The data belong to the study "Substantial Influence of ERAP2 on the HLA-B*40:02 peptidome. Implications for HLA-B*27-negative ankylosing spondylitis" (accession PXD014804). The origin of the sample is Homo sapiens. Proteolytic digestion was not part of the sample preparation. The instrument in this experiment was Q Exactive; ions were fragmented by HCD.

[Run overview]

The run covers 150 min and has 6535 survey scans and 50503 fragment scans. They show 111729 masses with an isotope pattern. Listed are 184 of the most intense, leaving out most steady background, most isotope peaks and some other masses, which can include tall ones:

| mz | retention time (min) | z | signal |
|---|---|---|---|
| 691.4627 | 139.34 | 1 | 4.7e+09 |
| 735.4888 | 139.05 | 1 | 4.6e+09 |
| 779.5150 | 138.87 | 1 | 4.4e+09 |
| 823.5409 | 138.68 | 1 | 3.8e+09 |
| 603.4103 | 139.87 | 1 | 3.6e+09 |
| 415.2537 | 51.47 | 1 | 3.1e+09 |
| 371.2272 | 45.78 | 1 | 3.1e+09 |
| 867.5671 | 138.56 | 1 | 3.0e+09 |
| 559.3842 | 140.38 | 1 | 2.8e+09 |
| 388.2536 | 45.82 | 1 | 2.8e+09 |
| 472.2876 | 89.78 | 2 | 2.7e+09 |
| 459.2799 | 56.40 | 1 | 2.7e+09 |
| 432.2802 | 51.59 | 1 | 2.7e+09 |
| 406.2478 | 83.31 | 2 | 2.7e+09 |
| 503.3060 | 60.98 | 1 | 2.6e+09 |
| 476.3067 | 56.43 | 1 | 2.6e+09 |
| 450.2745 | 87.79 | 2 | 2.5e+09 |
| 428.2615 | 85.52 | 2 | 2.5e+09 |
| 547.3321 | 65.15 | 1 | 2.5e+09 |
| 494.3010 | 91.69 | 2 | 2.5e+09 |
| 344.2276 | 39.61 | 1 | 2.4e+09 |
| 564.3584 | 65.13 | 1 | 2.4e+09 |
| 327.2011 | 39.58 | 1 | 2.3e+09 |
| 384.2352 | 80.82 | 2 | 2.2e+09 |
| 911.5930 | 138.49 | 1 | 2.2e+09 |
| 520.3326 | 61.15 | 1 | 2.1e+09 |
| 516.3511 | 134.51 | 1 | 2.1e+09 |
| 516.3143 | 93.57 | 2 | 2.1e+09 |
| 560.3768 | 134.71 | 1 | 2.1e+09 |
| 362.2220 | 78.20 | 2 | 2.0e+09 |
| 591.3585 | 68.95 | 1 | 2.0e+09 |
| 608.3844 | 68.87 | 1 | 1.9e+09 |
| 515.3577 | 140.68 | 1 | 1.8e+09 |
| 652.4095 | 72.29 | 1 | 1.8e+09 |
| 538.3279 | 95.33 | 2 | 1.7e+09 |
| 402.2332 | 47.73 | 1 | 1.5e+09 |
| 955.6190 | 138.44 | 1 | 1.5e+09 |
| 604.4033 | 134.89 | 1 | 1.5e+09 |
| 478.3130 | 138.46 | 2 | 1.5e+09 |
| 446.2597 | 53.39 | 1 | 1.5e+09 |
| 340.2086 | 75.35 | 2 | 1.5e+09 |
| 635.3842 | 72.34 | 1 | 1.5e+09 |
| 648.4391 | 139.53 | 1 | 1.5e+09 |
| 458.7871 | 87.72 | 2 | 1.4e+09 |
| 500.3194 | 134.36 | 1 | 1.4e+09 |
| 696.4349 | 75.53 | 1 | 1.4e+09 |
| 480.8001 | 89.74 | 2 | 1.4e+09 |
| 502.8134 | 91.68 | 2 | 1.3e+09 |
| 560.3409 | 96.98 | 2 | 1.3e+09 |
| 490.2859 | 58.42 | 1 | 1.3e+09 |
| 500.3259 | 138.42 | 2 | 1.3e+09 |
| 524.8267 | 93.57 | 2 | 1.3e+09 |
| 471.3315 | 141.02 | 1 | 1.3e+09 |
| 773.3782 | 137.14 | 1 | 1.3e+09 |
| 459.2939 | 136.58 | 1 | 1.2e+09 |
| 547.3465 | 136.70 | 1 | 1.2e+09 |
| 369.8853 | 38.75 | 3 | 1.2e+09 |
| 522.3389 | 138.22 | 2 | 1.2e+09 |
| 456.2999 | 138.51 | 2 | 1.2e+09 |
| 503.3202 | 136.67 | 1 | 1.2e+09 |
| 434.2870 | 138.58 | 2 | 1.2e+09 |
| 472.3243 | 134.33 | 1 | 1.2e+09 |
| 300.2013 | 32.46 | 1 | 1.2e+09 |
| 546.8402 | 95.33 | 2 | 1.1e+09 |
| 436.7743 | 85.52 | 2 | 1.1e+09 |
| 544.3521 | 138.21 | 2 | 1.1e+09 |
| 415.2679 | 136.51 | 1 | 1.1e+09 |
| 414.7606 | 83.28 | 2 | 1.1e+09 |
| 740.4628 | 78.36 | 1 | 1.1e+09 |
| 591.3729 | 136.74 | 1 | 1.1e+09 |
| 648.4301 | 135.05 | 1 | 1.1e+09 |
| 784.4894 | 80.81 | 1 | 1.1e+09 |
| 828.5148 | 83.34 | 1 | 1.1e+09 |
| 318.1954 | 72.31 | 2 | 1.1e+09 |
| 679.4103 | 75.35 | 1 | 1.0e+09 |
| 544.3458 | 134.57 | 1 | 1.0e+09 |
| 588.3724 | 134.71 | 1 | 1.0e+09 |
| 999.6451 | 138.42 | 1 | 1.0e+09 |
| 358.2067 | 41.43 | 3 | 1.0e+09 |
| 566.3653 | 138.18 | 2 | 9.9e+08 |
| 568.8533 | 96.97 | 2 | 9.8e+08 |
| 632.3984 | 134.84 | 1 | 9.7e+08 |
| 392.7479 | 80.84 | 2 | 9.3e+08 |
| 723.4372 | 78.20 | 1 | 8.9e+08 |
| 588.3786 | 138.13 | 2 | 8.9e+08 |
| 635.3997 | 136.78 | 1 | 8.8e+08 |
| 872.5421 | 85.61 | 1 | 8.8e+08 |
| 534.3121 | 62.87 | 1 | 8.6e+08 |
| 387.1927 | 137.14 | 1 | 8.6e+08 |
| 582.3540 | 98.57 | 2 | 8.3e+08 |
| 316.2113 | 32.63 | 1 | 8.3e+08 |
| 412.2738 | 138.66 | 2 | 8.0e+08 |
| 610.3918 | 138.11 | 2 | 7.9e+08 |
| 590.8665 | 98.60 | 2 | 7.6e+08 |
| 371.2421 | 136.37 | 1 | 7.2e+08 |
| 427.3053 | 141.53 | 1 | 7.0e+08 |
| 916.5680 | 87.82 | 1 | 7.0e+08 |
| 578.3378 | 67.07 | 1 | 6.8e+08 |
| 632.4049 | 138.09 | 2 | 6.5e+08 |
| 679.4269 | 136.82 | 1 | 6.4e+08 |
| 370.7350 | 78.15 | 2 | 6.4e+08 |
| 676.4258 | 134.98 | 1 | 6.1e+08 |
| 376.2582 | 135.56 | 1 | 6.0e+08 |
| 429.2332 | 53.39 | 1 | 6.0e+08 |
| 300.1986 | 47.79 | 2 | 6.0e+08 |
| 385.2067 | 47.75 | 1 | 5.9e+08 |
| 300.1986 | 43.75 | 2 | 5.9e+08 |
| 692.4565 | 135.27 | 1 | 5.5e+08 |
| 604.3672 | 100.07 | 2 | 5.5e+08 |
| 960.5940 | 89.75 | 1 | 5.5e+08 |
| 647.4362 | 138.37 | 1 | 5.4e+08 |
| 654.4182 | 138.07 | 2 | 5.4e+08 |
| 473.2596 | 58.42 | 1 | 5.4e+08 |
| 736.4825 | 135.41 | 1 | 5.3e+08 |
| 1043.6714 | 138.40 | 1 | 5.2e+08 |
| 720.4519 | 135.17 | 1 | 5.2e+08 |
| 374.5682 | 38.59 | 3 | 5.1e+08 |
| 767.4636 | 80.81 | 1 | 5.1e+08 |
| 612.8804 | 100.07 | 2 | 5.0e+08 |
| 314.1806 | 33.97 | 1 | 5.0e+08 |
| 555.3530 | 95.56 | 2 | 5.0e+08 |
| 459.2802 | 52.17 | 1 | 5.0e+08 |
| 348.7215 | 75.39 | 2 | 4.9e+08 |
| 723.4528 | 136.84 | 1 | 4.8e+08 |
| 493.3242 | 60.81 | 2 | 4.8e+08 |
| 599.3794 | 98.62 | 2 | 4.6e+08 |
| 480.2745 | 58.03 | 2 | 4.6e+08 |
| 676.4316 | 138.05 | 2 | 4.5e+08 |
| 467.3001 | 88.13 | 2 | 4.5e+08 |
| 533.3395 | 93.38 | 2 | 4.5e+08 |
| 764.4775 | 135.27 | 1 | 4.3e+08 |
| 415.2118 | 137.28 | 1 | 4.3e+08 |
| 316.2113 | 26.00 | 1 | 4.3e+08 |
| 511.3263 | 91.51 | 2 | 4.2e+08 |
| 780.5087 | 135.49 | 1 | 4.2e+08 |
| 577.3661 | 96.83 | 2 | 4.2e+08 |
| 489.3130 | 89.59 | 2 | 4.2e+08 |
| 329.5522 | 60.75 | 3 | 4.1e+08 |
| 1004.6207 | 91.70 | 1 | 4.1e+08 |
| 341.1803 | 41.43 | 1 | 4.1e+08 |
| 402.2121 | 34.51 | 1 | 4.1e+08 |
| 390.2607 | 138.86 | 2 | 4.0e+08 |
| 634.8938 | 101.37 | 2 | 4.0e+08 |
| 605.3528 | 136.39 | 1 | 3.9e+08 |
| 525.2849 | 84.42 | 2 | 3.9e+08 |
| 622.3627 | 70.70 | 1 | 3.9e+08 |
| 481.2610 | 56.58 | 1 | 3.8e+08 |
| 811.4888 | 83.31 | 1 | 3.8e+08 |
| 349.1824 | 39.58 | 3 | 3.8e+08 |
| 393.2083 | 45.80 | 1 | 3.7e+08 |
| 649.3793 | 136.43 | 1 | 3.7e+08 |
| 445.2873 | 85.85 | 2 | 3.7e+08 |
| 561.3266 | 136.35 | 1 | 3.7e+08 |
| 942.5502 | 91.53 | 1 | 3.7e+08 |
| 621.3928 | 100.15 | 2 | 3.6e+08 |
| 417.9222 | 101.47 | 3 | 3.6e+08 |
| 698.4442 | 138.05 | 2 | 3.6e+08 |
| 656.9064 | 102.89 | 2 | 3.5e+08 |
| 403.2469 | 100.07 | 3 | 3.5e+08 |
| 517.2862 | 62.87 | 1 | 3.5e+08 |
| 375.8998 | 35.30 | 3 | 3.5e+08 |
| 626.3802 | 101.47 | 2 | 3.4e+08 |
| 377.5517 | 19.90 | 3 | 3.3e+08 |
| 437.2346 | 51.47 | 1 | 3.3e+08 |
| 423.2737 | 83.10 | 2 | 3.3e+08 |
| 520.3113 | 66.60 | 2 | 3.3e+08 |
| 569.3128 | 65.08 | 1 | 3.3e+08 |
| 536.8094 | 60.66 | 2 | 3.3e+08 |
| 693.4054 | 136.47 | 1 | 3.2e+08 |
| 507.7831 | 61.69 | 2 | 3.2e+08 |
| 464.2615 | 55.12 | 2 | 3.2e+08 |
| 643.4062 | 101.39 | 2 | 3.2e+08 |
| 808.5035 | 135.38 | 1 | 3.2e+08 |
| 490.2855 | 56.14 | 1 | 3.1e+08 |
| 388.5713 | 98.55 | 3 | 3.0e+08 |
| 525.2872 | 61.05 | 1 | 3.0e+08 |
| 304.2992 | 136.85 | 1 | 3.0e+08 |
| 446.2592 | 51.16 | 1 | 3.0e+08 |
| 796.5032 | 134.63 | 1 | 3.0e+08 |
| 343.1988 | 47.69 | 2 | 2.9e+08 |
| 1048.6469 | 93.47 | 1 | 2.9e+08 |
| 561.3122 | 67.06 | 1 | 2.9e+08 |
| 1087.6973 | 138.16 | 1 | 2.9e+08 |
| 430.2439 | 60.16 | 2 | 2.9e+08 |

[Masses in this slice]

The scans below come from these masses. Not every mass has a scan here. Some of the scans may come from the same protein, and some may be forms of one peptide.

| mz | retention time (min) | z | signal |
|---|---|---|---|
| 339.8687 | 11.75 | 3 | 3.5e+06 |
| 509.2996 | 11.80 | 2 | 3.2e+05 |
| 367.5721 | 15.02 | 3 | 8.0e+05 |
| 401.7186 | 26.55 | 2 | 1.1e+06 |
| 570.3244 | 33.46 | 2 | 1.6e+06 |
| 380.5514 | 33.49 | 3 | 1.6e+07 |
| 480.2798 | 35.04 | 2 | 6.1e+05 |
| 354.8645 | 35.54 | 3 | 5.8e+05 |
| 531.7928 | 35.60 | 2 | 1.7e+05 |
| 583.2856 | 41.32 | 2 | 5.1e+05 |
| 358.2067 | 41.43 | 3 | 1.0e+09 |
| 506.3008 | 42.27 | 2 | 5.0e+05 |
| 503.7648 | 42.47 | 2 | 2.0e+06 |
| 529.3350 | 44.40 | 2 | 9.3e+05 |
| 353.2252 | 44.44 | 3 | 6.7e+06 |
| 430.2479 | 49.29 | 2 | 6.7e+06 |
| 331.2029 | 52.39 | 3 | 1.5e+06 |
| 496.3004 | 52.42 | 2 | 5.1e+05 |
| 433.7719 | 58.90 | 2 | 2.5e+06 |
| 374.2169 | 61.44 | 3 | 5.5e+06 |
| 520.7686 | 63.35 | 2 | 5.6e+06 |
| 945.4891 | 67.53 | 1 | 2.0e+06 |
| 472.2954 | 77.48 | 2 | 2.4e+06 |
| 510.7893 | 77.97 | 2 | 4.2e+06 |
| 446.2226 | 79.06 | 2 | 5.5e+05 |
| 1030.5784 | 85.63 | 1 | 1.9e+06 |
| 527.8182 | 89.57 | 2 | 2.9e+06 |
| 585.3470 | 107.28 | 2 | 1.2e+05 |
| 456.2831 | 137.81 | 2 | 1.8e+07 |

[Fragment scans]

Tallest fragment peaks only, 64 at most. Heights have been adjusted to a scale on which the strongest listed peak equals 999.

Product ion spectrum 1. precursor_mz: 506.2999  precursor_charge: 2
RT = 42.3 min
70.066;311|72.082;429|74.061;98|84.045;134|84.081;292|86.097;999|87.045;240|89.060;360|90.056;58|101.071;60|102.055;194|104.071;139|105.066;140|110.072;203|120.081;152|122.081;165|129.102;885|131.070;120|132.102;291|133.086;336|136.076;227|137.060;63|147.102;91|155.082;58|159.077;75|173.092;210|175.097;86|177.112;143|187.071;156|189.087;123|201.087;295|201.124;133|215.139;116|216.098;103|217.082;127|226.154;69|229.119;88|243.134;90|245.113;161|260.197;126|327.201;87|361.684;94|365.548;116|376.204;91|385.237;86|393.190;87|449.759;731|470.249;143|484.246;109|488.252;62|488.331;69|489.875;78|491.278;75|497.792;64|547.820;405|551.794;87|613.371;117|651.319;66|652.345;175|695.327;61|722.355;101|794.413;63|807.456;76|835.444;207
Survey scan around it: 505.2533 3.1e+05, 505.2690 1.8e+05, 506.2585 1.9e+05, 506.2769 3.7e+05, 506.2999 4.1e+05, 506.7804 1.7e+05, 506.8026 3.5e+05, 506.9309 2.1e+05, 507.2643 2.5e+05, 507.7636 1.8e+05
Interpreted peaks: -
What it could be: no peptide assigned

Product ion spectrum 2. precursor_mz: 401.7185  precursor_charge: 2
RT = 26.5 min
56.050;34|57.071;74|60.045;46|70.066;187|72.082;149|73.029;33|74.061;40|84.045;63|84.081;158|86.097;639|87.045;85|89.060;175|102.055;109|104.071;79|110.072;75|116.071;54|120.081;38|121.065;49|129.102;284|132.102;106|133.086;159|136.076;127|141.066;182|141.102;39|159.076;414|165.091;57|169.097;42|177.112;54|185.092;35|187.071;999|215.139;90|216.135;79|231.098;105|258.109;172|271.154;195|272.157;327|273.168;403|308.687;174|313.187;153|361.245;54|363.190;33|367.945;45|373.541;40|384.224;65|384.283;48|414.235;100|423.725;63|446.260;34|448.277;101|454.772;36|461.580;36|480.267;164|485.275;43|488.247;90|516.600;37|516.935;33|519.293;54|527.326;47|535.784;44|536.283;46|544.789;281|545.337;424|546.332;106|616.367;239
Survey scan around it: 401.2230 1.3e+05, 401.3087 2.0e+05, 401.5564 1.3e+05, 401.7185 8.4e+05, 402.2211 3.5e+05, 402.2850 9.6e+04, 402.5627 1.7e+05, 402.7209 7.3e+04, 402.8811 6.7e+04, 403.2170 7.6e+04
Interpreted peaks: 132.102 -> y1 +L, 361.245 -> y3 +KT, 448.277 -> y4 +S, 273.168 -> y5^2 +P, 616.367 -> y6 +A, 308.687 -> y6^2, 187.071 -> b2 +GE, 258.109 -> b3 +A, 215.139 -> y2-H2O, 159.076 -> a2, 141.102 -> internal AP-CO, 169.097 -> internal AP, 185.092 -> internal PS, 216.135 -> internal SK, 313.187 -> internal PSK, 384.224 -> internal APSK, 414.235 -> internal PSKT, 60.045 -> imm S, 70.066 -> imm P, 74.061 -> imm T, 84.045 -> imm E-H2O, 84.081 -> imm K-NH3, 86.097 -> imm L/I, 102.055 -> imm E
What it could be:
1) GEAPSKTL, probability 0.99

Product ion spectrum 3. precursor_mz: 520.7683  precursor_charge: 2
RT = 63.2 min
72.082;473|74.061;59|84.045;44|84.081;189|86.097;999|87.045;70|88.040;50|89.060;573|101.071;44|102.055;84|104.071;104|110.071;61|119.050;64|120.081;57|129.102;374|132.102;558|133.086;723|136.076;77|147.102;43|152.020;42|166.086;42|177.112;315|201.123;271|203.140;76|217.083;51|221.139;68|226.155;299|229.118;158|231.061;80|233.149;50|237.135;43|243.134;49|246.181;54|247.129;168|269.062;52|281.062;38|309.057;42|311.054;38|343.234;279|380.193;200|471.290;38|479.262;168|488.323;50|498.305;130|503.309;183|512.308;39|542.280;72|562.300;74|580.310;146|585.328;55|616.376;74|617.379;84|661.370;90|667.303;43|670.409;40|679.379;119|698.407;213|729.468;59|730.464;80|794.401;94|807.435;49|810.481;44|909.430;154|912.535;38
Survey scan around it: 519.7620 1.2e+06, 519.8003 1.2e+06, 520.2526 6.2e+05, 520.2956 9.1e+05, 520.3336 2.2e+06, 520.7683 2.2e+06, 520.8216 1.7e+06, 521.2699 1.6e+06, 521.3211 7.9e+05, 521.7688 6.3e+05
Interpreted peaks: 132.102 -> y1 +L, 247.129 -> y2 +D, 243.134 -> b2 +LE, 380.193 -> b3 +H, 479.262 -> b4 +V, 580.310 -> b5 +T, 679.379 -> b6 +V, 794.401 -> b7 +D, 909.430 -> b8 +D, 229.118 -> y2-H2O, 562.300 -> b5-H2O, 661.370 -> b6-H2O, 72.082 -> imm V, 74.061 -> imm T, 84.045 -> imm E-H2O, 86.097 -> imm L/I, 88.040 -> imm D, 102.055 -> imm E, 110.071 -> imm H
What it could be:
1) LEHVTVDDL, probability 0.99

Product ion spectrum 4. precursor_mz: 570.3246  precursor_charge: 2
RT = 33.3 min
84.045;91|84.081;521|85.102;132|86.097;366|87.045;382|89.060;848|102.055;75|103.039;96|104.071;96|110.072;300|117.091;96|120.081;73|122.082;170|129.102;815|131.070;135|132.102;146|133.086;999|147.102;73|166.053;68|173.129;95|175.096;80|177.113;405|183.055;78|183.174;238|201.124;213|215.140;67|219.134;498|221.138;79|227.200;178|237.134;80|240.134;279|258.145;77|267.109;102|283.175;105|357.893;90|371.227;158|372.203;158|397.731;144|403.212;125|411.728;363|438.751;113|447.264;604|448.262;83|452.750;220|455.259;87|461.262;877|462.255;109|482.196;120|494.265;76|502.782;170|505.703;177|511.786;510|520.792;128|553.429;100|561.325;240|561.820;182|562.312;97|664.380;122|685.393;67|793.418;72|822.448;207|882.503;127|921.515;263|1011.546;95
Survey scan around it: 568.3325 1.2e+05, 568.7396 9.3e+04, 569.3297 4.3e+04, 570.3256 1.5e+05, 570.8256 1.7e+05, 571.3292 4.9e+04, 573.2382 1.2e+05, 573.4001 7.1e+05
Interpreted peaks: 219.134 -> y2 +TV, 455.259 -> y4 +HV, 882.503 -> y8, 1011.546 -> y9 +E, 258.145 -> b2 +KE, 685.393 -> b6, 822.448 -> b7 +H, 411.728 -> b7^2, 921.515 -> b8 +V, 461.262 -> b8^2, 511.786 -> b9^2 +T, 201.124 -> y2-H2O, 240.134 -> b2-H2O, 403.212 -> b7-NH3^2, 452.750 -> b8-NH3^2, 502.782 -> b9-H2O^2, 561.325 -> precursor-H2O^2, 84.045 -> imm E-H2O, 84.081 -> imm K-NH3, 86.097 -> imm L/I, 102.055 -> imm E, 110.072 -> imm H
What it could be:
1) KEKGLEHVTV, probability 0.99

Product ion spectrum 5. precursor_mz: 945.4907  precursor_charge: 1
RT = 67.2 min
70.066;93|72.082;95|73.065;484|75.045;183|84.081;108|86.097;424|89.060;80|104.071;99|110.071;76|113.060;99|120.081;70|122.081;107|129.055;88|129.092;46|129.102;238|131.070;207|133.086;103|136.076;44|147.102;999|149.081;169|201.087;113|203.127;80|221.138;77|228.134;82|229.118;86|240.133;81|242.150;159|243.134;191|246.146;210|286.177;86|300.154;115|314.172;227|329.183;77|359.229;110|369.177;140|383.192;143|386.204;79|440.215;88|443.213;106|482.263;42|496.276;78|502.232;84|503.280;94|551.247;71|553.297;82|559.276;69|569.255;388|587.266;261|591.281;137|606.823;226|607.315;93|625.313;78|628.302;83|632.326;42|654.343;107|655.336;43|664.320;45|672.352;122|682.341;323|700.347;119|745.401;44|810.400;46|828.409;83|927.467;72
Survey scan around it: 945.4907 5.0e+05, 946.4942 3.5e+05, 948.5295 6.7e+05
Interpreted peaks: 246.146 -> y2 +QV, 359.229 -> y3 +I, 503.280 -> y5 +GS, 632.326 -> y6 +E, 745.401 -> y7 +L, 201.087 -> b2 +AE, 314.172 -> b3 +L, 443.213 -> b4 +E, 587.266 -> b6 +GS, 700.347 -> b7 +I, 828.409 -> b8 +Q, 228.134 -> y2-H2O, 569.255 -> b6-H2O, 682.341 -> b7-H2O, 810.400 -> b8-H2O, 286.177 -> a3, 559.276 -> a6, 672.352 -> a7, 927.467 -> precursor-H2O, 300.154 -> internal LEG, 329.183 -> internal SIQ, 386.204 -> internal GSIQ, 72.082 -> imm V, 86.097 -> imm L/I
What it could be:
1) AELEGSIQV, probability 0.99

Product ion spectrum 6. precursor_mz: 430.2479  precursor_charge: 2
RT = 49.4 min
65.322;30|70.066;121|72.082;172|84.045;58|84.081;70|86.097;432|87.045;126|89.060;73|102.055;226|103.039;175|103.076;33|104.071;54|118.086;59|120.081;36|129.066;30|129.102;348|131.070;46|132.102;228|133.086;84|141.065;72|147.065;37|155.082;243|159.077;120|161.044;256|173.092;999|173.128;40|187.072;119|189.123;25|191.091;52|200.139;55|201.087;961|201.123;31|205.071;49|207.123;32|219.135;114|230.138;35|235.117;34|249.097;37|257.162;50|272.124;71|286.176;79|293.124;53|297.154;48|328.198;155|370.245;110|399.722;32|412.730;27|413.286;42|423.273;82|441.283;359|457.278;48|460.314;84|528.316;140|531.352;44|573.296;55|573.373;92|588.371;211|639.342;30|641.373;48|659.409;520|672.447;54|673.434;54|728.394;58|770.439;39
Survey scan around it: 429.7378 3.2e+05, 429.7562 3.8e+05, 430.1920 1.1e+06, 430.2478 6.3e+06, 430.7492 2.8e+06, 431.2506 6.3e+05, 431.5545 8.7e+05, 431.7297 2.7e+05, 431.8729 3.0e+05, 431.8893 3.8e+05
Interpreted peaks: 132.102 -> y1 +I, 219.135 -> y2 +S, 460.314 -> y4 +KI, 531.352 -> y5 +A, 588.371 -> y6 +G, 659.409 -> y7 +A, 201.087 -> b2 +AE, 272.124 -> b3 +A, 728.394 -> b8, 201.123 -> y2-H2O, 286.176 -> y6-NH3^2, 770.439 -> y8-H2O, 173.092 -> a2, 129.066 -> internal AG, 200.139 -> internal AK, 257.162 -> internal GAK, 328.198 -> internal AGAK, 370.245 -> internal GAKI, 84.045 -> imm E-H2O, 84.081 -> imm K-NH3, 86.097 -> imm L/I, 102.055 -> imm E
What it could be:
1) AEAGAKISI, probability 0.99

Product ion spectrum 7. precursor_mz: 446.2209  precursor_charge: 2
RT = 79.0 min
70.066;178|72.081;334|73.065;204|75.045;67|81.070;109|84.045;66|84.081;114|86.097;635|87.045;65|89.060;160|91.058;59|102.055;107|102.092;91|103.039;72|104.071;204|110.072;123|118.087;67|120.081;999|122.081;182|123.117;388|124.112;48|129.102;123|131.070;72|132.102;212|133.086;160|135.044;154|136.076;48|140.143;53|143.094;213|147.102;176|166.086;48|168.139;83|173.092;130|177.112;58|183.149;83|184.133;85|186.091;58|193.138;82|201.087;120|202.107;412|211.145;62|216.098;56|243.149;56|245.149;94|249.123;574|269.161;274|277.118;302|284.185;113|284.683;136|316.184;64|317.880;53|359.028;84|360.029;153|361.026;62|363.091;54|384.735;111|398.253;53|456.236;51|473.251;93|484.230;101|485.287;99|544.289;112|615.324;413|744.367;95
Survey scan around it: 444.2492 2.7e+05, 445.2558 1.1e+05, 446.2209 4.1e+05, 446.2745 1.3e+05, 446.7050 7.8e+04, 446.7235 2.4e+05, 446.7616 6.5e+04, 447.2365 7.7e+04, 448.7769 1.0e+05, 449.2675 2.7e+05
Interpreted peaks: 132.102 -> y1 +L, 269.161 -> y2 +H, 473.251 -> y4 +GF, 544.289 -> y5 +A, 615.324 -> y6 +A, 744.367 -> y7 +E, 277.118 -> b2 +FE, 249.123 -> a2, 84.045 -> imm E-H2O, 86.097 -> imm L/I, 102.055 -> imm E, 110.072 -> imm H, 120.081 -> imm F
What it could be:
1) FEAAGFHL, probability 0.99

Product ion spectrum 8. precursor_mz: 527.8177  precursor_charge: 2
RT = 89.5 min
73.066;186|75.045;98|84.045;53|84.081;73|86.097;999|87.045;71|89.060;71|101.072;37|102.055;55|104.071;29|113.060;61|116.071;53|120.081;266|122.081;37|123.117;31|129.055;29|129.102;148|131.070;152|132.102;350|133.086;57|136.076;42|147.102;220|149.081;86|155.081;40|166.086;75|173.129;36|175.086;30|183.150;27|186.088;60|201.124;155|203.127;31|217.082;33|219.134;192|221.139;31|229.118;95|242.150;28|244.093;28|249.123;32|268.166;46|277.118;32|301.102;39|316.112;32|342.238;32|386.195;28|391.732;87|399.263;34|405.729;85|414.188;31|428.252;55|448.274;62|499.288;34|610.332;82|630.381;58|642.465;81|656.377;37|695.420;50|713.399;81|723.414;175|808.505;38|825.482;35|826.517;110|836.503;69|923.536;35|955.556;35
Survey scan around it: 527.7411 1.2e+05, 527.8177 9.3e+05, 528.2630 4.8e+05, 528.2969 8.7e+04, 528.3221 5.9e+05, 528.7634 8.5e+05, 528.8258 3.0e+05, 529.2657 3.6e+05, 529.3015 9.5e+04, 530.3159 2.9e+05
Interpreted peaks: 132.102 -> y1 +L, 342.238 -> y3 +PI, 399.263 -> y4 +G, 826.517 -> y7 +KWL, 955.556 -> y8 +E, 229.118 -> b2 +VE, 656.377 -> b5 +KWL, 713.399 -> b6 +G, 405.729 -> b7^2 +P, 923.536 -> b8 +I, 201.124 -> a2, 268.166 -> internal LGP, 84.045 -> imm E-H2O, 84.081 -> imm K-NH3, 86.097 -> imm L/I, 102.055 -> imm E
What it could be:
1) VEKWLGPIL, probability 0.95

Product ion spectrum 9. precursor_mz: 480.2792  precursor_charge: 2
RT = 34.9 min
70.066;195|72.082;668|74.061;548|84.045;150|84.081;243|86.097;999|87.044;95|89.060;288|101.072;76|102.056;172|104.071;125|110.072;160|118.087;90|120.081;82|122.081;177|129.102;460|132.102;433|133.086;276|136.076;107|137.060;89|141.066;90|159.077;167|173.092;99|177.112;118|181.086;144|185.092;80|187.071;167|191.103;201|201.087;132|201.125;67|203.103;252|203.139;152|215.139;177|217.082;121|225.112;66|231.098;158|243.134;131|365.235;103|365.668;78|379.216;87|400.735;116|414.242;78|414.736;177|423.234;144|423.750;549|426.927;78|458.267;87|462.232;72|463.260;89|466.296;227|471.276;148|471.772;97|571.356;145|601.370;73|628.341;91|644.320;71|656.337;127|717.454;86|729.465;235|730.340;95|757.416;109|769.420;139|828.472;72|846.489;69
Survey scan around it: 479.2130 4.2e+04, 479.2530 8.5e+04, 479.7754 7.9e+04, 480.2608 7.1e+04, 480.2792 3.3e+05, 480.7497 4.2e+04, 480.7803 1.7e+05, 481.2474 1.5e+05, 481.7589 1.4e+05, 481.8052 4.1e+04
Interpreted peaks: 132.102 -> y1 +L, 203.139 -> y2 +A, 601.370 -> y5 +RIE, 729.465 -> y6 +K, 365.235 -> y6^2, 231.098 -> b2 +TE, 757.416 -> b6, 379.216 -> b6^2, 828.472 -> b7 +A, 414.736 -> b7^2, 74.061 -> a1, 203.103 -> a2, 471.276 -> precursor-H2O^2, 471.772 -> precursor-NH3^2, 84.045 -> imm E-H2O, 84.081 -> imm K-NH3, 86.097 -> imm L/I, 102.056 -> imm E
What it could be:
1) TEKRIEAL, probability 0.80
2) other, probability 0.20

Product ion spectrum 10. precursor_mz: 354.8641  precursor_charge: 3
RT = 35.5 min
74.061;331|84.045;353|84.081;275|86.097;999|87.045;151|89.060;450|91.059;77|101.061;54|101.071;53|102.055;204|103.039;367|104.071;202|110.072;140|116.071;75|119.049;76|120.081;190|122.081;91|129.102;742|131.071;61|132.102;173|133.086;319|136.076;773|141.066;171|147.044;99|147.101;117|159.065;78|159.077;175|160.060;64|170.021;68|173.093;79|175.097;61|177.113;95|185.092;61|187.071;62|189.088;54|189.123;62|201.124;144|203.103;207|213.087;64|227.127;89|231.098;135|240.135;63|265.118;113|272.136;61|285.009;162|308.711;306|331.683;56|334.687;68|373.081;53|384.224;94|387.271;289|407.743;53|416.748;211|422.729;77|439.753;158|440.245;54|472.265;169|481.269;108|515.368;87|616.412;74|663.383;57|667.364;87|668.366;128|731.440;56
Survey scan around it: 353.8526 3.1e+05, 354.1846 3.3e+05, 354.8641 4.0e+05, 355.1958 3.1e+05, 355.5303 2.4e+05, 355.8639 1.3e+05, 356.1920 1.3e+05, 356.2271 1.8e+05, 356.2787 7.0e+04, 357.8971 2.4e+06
Interpreted peaks: 387.271 -> y3 +IRV, 515.368 -> y4 +K, 616.412 -> y5 +T, 308.711 -> y5^2, 731.440 -> y6 +D, 416.748 -> y7^2 +T, 481.269 -> y8^2 +E, 231.098 -> b2 +TE, 407.743 -> y7-H2O^2, 472.265 -> y8-H2O^2, 213.087 -> b2-H2O, 74.061 -> a1, 203.103 -> a2, 84.045 -> imm E-H2O, 84.081 -> imm K-NH3, 86.097 -> imm L/I, 102.055 -> imm E
What it could be:
1) TETDTKIRV, probability 0.99

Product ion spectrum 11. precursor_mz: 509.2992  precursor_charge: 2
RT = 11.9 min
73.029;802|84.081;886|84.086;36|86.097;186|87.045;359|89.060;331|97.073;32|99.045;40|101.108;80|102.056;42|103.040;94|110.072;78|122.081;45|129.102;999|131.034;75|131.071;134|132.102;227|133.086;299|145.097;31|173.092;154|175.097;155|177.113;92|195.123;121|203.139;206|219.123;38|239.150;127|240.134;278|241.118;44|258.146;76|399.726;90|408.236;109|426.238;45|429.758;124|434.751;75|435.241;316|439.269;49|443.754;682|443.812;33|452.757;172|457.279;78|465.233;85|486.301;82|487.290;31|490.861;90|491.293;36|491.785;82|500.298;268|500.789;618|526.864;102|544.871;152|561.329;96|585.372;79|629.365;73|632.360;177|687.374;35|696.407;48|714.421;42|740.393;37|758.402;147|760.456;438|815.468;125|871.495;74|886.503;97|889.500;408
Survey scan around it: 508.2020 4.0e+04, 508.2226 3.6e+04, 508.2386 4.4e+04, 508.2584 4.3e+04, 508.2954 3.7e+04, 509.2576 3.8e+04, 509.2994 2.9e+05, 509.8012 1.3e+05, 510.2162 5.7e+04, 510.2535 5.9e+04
Interpreted peaks: 132.102 -> y1 +L, 203.139 -> y2 +A, 561.329 -> y5 +KET, 632.360 -> y6 +A, 760.456 -> y7 +K, 889.500 -> y8 +E, 258.146 -> b2 +KE, 457.279 -> b4 +KA, 585.372 -> b5 +K, 714.421 -> b6 +E, 815.468 -> b7 +T, 408.236 -> b7^2, 886.503 -> b8 +A, 443.754 -> b8^2, 871.495 -> y8-H2O, 240.134 -> b2-H2O, 241.118 -> b2-NH3, 439.269 -> b4-H2O, 696.407 -> b6-H2O, 399.726 -> b7-NH3^2, 434.751 -> b8-H2O^2, 435.241 -> b8-NH3^2, 101.108 -> a1, 500.298 -> precursor-H2O^2, 500.789 -> precursor-NH3^2, 145.097 -> internal TA-CO, 173.092 -> internal TA, 84.081 -> imm K-NH3, 86.097 -> imm L/I, 102.056 -> imm E
What it could be:
1) KEKAKETAL, probability 0.99

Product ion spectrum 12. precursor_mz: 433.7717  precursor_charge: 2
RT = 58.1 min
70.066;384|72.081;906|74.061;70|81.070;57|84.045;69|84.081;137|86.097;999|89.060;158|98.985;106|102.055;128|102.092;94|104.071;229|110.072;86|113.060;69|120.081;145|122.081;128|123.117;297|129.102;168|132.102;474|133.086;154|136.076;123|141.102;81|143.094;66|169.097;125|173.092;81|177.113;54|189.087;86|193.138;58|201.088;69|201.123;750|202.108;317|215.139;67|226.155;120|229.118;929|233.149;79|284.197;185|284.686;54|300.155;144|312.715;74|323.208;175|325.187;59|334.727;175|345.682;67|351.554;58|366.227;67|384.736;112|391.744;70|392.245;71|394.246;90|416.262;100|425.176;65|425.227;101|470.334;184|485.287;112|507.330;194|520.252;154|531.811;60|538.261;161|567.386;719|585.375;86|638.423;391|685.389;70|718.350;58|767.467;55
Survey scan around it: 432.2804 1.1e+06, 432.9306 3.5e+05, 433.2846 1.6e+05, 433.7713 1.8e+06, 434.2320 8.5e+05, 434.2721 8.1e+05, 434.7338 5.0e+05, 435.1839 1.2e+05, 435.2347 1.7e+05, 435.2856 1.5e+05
Interpreted peaks: 132.102 -> y1 +L, 470.334 -> y4 +PKI, 567.386 -> y5 +P, 284.197 -> y5^2, 638.423 -> y6 +A, 767.467 -> y7 +E, 229.118 -> b2 +VE, 300.155 -> b3 +A, 201.123 -> a2, 141.102 -> internal AP-CO, 169.097 -> internal AP, 173.092 -> internal EA-CO, 201.088 -> internal EA, 226.155 -> internal PK, 323.208 -> internal PPK, 394.246 -> internal APPK, 70.066 -> imm P, 72.081 -> imm V, 84.045 -> imm E-H2O, 84.081 -> imm K-NH3, 86.097 -> imm L/I, 102.055 -> imm E
What it could be:
1) VEAPPKIL, probability 0.99

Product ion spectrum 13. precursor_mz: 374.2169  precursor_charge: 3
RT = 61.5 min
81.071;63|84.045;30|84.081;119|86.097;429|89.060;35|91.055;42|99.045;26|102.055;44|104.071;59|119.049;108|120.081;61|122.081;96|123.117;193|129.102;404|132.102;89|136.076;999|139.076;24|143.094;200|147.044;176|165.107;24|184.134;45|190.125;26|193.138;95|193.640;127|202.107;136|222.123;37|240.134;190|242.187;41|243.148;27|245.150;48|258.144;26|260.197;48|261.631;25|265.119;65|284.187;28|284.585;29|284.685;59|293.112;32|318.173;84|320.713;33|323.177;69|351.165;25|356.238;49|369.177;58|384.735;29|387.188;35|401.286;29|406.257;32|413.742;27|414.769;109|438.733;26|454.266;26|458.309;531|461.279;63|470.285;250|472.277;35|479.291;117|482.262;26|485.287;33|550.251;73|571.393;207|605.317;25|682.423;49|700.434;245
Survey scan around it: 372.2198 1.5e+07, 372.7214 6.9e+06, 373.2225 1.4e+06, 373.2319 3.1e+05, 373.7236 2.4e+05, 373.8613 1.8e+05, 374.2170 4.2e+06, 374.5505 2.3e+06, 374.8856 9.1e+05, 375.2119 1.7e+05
Interpreted peaks: 132.102 -> y1 +L, 401.286 -> y3 +RL, 458.309 -> y4 +G, 571.393 -> y5 +L, 700.434 -> y6 +E, 414.769 -> y7^2 +K, 479.291 -> y8^2 +E, 293.112 -> b2 +YE, 550.251 -> b4 +KE, 438.733 -> b7^2 +LGR, 682.423 -> y6-H2O, 406.257 -> y7-NH3^2, 470.285 -> y8-H2O^2, 265.119 -> a2, 240.134 -> internal EK-H2O, 258.144 -> internal EK, 369.177 -> internal EKE-H2O, 387.188 -> internal EKE, 84.045 -> imm E-H2O, 84.081 -> imm K-NH3, 86.097 -> imm L/I, 102.055 -> imm E, 136.076 -> imm Y
What it could be:
1) YEKELGRLL, probability 0.99

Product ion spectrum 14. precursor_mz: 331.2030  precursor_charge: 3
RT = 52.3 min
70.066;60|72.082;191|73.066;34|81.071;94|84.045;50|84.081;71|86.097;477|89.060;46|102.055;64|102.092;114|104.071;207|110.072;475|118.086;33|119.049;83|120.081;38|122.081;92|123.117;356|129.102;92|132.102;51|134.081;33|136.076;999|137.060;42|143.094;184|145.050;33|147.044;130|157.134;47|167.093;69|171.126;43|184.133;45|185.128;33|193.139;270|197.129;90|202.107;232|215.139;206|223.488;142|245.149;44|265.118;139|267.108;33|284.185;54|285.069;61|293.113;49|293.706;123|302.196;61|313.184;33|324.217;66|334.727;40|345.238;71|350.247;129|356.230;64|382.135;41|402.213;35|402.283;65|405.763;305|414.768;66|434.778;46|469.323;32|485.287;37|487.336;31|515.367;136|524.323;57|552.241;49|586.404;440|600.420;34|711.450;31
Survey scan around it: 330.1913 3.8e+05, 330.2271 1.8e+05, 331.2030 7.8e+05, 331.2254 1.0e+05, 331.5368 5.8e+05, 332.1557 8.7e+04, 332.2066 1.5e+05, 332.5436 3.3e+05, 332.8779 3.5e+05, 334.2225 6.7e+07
Interpreted peaks: 118.086 -> y1 +V, 402.283 -> y3 +RK, 515.367 -> y4 +I, 586.404 -> y5 +A, 293.706 -> y5^2, 350.247 -> y6^2 +I, 414.768 -> y7^2 +E, 293.113 -> b2 +YE, 405.763 -> y7-H2O^2, 265.118 -> a2, 157.134 -> internal IA-CO, 185.128 -> internal IA, 469.323 -> internal AIRK, 72.082 -> imm V, 84.045 -> imm E-H2O, 84.081 -> imm K-NH3, 86.097 -> imm L/I, 102.055 -> imm E, 136.076 -> imm Y
What it could be:
1) YEIAIRKV, probability 0.99

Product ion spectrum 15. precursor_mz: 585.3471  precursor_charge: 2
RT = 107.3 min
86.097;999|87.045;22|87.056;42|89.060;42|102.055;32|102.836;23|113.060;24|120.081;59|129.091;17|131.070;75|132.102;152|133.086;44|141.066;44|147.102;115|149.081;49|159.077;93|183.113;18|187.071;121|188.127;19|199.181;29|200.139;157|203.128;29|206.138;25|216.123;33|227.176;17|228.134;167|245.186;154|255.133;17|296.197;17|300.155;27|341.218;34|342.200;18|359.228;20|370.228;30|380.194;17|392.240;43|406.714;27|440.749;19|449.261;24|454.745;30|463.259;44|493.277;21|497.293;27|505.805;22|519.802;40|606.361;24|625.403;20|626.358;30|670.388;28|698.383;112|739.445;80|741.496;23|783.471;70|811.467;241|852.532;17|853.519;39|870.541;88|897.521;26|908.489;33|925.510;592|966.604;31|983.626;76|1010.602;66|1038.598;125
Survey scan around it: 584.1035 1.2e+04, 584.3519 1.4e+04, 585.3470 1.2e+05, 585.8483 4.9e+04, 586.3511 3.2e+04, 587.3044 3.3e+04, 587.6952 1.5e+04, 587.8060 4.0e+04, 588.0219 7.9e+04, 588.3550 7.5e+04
Interpreted peaks: 132.102 -> y1 +L, 245.186 -> y2 +L, 359.228 -> y3 +N, 741.496 -> y6 +RLI, 870.541 -> y7 +E, 983.626 -> y8 +I, 187.071 -> b2 +GE, 300.155 -> b3 +I, 698.383 -> b6 +ERL, 811.467 -> b7 +I, 925.510 -> b8 +N, 463.259 -> b8^2, 1038.598 -> b9 +L, 519.802 -> b9^2, 227.176 -> y2-H2O, 341.218 -> y3-H2O, 342.200 -> y3-NH3, 852.532 -> y7-H2O, 853.519 -> y7-NH3, 966.604 -> y8-NH3, 908.489 -> b8-NH3, 454.745 -> b8-NH3^2, 159.077 -> a2, 670.388 -> a6, 783.471 -> a7, 897.521 -> a8, 1010.602 -> a9, 200.139 -> internal IN-CO, 228.134 -> internal IN, 86.097 -> imm L/I, 87.056 -> imm N, 102.055 -> imm E
What it could be:
1) GEIERLINLL, probability 0.99

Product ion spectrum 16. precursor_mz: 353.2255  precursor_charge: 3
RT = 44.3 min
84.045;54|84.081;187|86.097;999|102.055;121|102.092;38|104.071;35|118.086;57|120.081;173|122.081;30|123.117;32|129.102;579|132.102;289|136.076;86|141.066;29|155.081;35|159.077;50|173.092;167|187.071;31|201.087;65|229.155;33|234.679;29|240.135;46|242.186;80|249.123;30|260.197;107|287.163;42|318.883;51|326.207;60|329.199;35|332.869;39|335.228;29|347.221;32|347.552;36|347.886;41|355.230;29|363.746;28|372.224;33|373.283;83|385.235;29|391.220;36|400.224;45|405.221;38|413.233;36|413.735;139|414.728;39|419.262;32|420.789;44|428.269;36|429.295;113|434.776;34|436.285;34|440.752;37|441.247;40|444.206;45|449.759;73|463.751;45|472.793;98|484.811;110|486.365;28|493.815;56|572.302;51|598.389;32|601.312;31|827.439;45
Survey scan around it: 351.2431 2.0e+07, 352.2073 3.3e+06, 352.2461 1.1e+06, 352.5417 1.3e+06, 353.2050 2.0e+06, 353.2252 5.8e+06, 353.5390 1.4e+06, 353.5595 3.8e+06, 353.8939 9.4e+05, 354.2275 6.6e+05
Interpreted peaks: 132.102 -> y1 +L, 260.197 -> y2 +K, 373.283 -> y3 +L, 486.365 -> y4 +I, 429.295 -> y7^2 +KDK, 493.815 -> y8^2 +E, 201.087 -> b2 +AE, 444.206 -> b4 +KD, 572.302 -> b5 +K, 242.186 -> y2-H2O, 484.811 -> y8-H2O^2, 173.092 -> a2, 347.221 -> precursor-H2O^3, 347.552 -> precursor-NH3^3, 372.224 -> internal KDK, 84.045 -> imm E-H2O, 84.081 -> imm K-NH3, 86.097 -> imm L/I, 102.055 -> imm E, 347.886 -> precursor-NH3^3 isotope
What it could be:
1) AEKDKILKL, probability 0.99

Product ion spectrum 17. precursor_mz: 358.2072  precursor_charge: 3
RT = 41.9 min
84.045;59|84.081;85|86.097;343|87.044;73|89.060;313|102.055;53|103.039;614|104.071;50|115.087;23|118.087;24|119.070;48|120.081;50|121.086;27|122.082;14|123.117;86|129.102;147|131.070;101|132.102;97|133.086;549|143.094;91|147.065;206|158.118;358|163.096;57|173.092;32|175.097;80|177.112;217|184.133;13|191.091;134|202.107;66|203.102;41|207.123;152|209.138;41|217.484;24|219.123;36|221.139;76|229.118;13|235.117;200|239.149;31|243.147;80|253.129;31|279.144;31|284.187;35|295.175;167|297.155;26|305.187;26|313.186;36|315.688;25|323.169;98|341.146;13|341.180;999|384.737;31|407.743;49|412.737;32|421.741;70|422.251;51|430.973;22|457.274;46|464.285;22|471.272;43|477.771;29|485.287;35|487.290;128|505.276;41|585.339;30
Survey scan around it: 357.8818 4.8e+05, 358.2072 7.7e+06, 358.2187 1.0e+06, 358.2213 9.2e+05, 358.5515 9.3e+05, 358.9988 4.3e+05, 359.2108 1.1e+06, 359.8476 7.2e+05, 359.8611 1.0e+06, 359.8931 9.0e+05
Interpreted peaks: -
What it could be: unknown

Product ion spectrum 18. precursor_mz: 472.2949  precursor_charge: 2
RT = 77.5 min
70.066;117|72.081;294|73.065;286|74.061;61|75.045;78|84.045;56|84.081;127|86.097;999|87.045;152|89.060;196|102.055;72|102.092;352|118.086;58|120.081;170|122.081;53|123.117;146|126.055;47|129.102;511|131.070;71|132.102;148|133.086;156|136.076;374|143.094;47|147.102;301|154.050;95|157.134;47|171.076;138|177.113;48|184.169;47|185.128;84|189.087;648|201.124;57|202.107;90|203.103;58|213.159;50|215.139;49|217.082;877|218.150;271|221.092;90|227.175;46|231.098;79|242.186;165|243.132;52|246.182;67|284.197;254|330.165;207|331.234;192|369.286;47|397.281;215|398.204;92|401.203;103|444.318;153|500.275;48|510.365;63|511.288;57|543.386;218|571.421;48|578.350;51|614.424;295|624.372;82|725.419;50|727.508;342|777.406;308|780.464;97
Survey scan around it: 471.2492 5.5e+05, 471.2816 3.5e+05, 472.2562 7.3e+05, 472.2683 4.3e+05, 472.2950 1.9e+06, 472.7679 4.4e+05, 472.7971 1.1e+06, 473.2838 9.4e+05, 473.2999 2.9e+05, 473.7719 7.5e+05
Interpreted peaks: 218.150 -> y2 +KA, 331.234 -> y3 +L, 444.318 -> y4 +I, 543.386 -> y5 +V, 614.424 -> y6 +A, 727.508 -> y7 +L, 217.082 -> b2 +SE, 330.165 -> b3 +L, 401.203 -> b4 +A, 500.275 -> b5 +V, 201.124 -> y2-NH3, 189.087 -> a2, 157.134 -> internal LA-CO, 185.128 -> internal LA, 213.159 -> internal VI, 215.139 -> internal EL-CO, 227.175 -> internal IL, 242.186 -> internal LK, 243.132 -> internal EL, 284.197 -> internal LAV, 397.281 -> internal LAVI, 72.081 -> imm V, 84.045 -> imm E-H2O, 84.081 -> imm K-NH3, 86.097 -> imm L/I, 102.055 -> imm E
What it could be:
1) SELAVILKA, probability 0.99

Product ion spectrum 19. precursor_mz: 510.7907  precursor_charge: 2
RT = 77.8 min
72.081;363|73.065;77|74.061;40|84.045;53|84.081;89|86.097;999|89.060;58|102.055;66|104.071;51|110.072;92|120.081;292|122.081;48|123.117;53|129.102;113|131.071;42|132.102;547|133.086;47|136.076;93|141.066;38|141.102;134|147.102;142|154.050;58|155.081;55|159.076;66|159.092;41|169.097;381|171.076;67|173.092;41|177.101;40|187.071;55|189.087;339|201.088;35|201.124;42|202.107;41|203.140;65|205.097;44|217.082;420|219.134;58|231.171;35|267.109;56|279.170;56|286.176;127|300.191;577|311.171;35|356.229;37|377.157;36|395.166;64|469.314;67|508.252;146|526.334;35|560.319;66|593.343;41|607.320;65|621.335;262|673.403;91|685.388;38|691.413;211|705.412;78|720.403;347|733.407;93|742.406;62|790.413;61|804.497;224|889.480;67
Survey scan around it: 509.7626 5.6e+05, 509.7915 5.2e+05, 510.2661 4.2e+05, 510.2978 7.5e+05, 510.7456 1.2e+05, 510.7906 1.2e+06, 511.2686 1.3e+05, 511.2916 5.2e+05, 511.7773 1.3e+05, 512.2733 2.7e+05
Interpreted peaks: 132.102 -> y1 +L, 279.170 -> y2 +F, 691.413 -> y7, 804.497 -> y8 +I, 217.082 -> b2 +SE, 685.388 -> b7, 742.406 -> b8 +G, 889.480 -> b9 +F, 189.087 -> a2, 177.101 -> internal GF-CO, 205.097 -> internal GF, 356.229 -> internal GKAV, 72.081 -> imm V, 84.045 -> imm E-H2O, 84.081 -> imm K-NH3, 86.097 -> imm L/I, 102.055 -> imm E, 120.081 -> imm F
What it could be:
1) SEIGKAVGFL, probability 0.99

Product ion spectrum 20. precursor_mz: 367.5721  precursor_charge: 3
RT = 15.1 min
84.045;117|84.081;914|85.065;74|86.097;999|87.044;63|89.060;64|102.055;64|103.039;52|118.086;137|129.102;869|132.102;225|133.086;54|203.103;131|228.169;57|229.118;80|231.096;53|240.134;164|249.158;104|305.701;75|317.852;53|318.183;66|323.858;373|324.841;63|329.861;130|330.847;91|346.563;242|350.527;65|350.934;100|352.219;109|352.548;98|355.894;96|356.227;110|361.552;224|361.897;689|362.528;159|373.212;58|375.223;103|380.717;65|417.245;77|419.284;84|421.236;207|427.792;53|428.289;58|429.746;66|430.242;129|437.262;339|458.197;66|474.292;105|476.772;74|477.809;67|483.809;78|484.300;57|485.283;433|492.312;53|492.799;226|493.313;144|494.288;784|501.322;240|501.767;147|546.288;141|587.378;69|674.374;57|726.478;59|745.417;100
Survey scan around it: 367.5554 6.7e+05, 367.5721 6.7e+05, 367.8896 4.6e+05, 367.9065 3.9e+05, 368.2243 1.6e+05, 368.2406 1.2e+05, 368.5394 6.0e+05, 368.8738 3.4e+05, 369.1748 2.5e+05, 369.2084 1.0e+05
Interpreted peaks: -
What it could be: unidentified

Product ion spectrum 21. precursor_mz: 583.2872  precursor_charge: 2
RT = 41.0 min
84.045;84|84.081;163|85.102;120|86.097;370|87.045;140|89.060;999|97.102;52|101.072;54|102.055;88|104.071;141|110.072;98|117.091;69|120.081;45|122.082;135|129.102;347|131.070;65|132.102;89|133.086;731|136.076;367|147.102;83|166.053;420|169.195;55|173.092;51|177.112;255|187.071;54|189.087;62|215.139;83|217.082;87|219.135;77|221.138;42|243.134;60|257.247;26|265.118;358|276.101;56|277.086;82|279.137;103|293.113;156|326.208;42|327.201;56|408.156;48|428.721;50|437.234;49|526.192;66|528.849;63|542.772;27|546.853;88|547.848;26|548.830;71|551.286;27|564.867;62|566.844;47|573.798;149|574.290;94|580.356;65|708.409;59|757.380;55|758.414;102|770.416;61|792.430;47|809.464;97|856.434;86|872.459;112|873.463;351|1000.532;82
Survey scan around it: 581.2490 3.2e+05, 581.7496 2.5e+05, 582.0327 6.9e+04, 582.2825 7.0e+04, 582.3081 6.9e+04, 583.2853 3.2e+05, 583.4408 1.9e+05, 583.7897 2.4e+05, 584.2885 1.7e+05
Interpreted peaks: 166.053 -> y1 +M[Oxidation], 408.156 -> y3 +NQ, 873.463 -> y7, 437.234 -> y7^2, 293.113 -> b2 +YE, 758.414 -> b6, 872.459 -> b7 +N, 1000.532 -> b8 +Q, 276.101 -> y2-H2O, 277.086 -> y2-NH3, 809.464 -> y7-CH4SO, 856.434 -> y7-NH3, 428.721 -> y7-NH3^2, 265.118 -> a2, 551.286 -> precursor-CH4SO^2, 574.290 -> precursor-H2O^2, 327.201 -> internal VIN, 580.356 -> internal PRVIN, 84.045 -> imm E-H2O, 86.097 -> imm L/I, 101.072 -> imm Q, 102.055 -> imm E, 136.076 -> imm Y
What it could be:
1) YEPRVINQM[Oxidation], probability 0.98

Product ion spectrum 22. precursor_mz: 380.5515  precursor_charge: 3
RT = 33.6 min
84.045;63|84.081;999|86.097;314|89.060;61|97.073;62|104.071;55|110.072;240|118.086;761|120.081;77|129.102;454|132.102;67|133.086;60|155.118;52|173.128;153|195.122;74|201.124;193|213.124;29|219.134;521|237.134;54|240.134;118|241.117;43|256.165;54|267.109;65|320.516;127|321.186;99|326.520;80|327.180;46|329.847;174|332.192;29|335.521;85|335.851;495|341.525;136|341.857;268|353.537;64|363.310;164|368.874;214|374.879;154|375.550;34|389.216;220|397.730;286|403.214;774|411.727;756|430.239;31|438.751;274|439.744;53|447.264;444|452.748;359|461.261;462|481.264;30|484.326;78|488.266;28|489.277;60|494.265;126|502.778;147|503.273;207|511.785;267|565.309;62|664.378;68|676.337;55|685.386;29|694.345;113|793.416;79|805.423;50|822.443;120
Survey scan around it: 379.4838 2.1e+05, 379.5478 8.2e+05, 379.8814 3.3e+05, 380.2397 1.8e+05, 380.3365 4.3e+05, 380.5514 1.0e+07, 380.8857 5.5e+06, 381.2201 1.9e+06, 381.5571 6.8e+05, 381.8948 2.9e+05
Same neutral mass as scan 4, in a different charge state and at about the same time. The peaks in common include that scan's b6, b7, b7^2, b8^2, b9^2 and y2.
Interpreted peaks: 118.086 -> y1 +V, 219.134 -> y2 +T, 685.386 -> b6, 822.443 -> b7 +H, 411.727 -> b7^2, 461.261 -> b8^2 +V, 511.785 -> b9^2 +T, 201.124 -> y2-H2O, 240.134 -> b2-H2O, 241.117 -> b2-NH3, 805.423 -> b7-NH3, 403.214 -> b7-NH3^2, 452.748 -> b8-NH3^2, 502.778 -> b9-H2O^2, 503.273 -> b9-NH3^2, 374.879 -> precursor-NH3^3, 237.134 -> internal HV, 267.109 -> internal EH, 84.045 -> imm E-H2O, 84.081 -> imm K-NH3, 86.097 -> imm L/I, 110.072 -> imm H
What it could be:
1) KEKGLEHVTV, probability 0.90

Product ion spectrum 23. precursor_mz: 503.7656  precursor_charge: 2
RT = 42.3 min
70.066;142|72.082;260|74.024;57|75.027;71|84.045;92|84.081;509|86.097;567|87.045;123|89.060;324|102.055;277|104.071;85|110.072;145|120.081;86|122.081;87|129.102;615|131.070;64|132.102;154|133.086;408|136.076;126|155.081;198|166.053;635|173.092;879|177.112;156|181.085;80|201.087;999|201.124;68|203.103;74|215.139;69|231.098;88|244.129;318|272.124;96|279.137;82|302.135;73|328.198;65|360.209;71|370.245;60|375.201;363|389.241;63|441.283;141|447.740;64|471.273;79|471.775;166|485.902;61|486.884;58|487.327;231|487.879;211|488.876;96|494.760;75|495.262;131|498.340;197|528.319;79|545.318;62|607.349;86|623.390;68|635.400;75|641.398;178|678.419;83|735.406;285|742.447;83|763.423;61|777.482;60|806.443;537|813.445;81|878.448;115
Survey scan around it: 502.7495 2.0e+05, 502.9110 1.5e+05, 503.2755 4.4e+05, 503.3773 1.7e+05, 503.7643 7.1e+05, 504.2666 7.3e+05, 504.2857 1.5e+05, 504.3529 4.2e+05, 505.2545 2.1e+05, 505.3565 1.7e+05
Relative to scan 6, this peptide measures about 147.04 Da heavier. Shared peaks include that scan's b2 and b3. Moved by the same mass: that scan's y1 to 279.137 (y2 here), y4 to 607.349 (y5 here), y6 to 735.406 (y7 here), y7 to 806.443 (y8 here).
Interpreted peaks: 166.053 -> y1 +M[Oxidation], 279.137 -> y2 +I, 607.349 -> y5 +KIS, 735.406 -> y7 +GA, 806.443 -> y8 +A, 201.087 -> b2 +AE, 272.124 -> b3 +A, 215.139 -> y2-CH4SO, 742.447 -> y8-CH4SO, 173.092 -> a2, 244.129 -> a3, 494.760 -> precursor-H2O^2, 328.198 -> internal AGAK, 370.245 -> internal GAKI, 84.045 -> imm E-H2O, 84.081 -> imm K-NH3, 86.097 -> imm L/I, 102.055 -> imm E
What it could be:
1) AEAGAKISIM[Oxidation], probability 0.99

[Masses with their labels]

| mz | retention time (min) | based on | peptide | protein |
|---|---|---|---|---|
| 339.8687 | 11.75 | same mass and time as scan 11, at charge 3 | KEKAKETAL | PRELID1 |
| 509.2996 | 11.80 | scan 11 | KEKAKETAL | PRELID1 |
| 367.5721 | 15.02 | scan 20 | unassigned | - |
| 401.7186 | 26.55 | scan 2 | GEAPSKTL | PRELID1 |
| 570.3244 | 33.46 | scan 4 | KEKGLEHVTV | ENY2 |
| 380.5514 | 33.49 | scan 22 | KEKGLEHVTV | ENY2 |
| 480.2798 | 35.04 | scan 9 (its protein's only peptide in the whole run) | TEKRIEAL (uncertain) | CHMP7, if the peptide is right (rests on one peptide) |
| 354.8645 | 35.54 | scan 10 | TETDTKIRV | MTR |
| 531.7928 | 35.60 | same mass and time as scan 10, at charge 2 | TETDTKIRV | MTR |
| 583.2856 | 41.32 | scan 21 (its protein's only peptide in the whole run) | YEPRVINQM[Oxidation] | TAF9B (or a close relative) (rests on one peptide) |
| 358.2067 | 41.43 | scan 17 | unassigned | - |
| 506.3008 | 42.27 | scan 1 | unassigned | - |
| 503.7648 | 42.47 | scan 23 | AEAGAKISIM[Oxidation] | APOBEC3G |
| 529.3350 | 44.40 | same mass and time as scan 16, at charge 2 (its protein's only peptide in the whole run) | AEKDKILKL | CALCOCO1 (rests on one peptide) |
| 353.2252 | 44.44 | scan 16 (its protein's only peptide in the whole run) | AEKDKILKL | CALCOCO1 (rests on one peptide) |
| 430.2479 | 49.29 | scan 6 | AEAGAKISI | APOBEC3G |
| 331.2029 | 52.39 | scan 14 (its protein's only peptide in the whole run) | YEIAIRKV | IL10RA (rests on one peptide) |
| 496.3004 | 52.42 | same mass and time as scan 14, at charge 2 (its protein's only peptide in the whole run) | YEIAIRKV | IL10RA (rests on one peptide) |
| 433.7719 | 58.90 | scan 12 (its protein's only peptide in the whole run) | VEAPPKIL | IST1 (rests on one peptide) |
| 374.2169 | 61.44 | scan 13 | YEKELGRLL | IFIT3 |
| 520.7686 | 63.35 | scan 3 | LEHVTVDDL | ENY2 |
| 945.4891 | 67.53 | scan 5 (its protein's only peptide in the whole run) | AELEGSIQV | LTV1 (rests on one peptide) |
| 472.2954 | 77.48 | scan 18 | SELAVILKA | BARD1 |
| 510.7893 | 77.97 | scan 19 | SEIGKAVGFL | CLSPN |
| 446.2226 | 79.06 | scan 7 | FEAAGFHL | CAPNS1 |
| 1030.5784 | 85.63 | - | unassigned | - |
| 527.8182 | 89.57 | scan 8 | VEKWLGPIL | MTR |
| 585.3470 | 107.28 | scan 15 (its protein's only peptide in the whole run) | GEIERLINLL | VIRMA (rests on one peptide) |
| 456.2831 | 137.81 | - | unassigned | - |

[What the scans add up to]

- Scans 2 and 11: 2 peptides of PRELI domain-containing protein 1, mitochondrial (PRELID1, Q9Y255). These scans cover residues 171-178 and 186-194 of its 219 residues.
- Scans 3, 4 and 22: 2 peptides of Transcription and mRNA export factor ENY2 (ENY2, Q9NPA8). These scans cover residues 55-67 of its 101 residues.
- Scans 6 and 23: 2 peptides of DNA dC->dU-editing enzyme APOBEC-3G (APOBEC3G, Q9HC16). These scans cover residues 329-338 of its 384 residues.
- Scans 8 and 10: 2 peptides of Methionine synthase (MTR, Q99707). These scans cover residues 507-515 and 1252-1260 of its 1265 residues.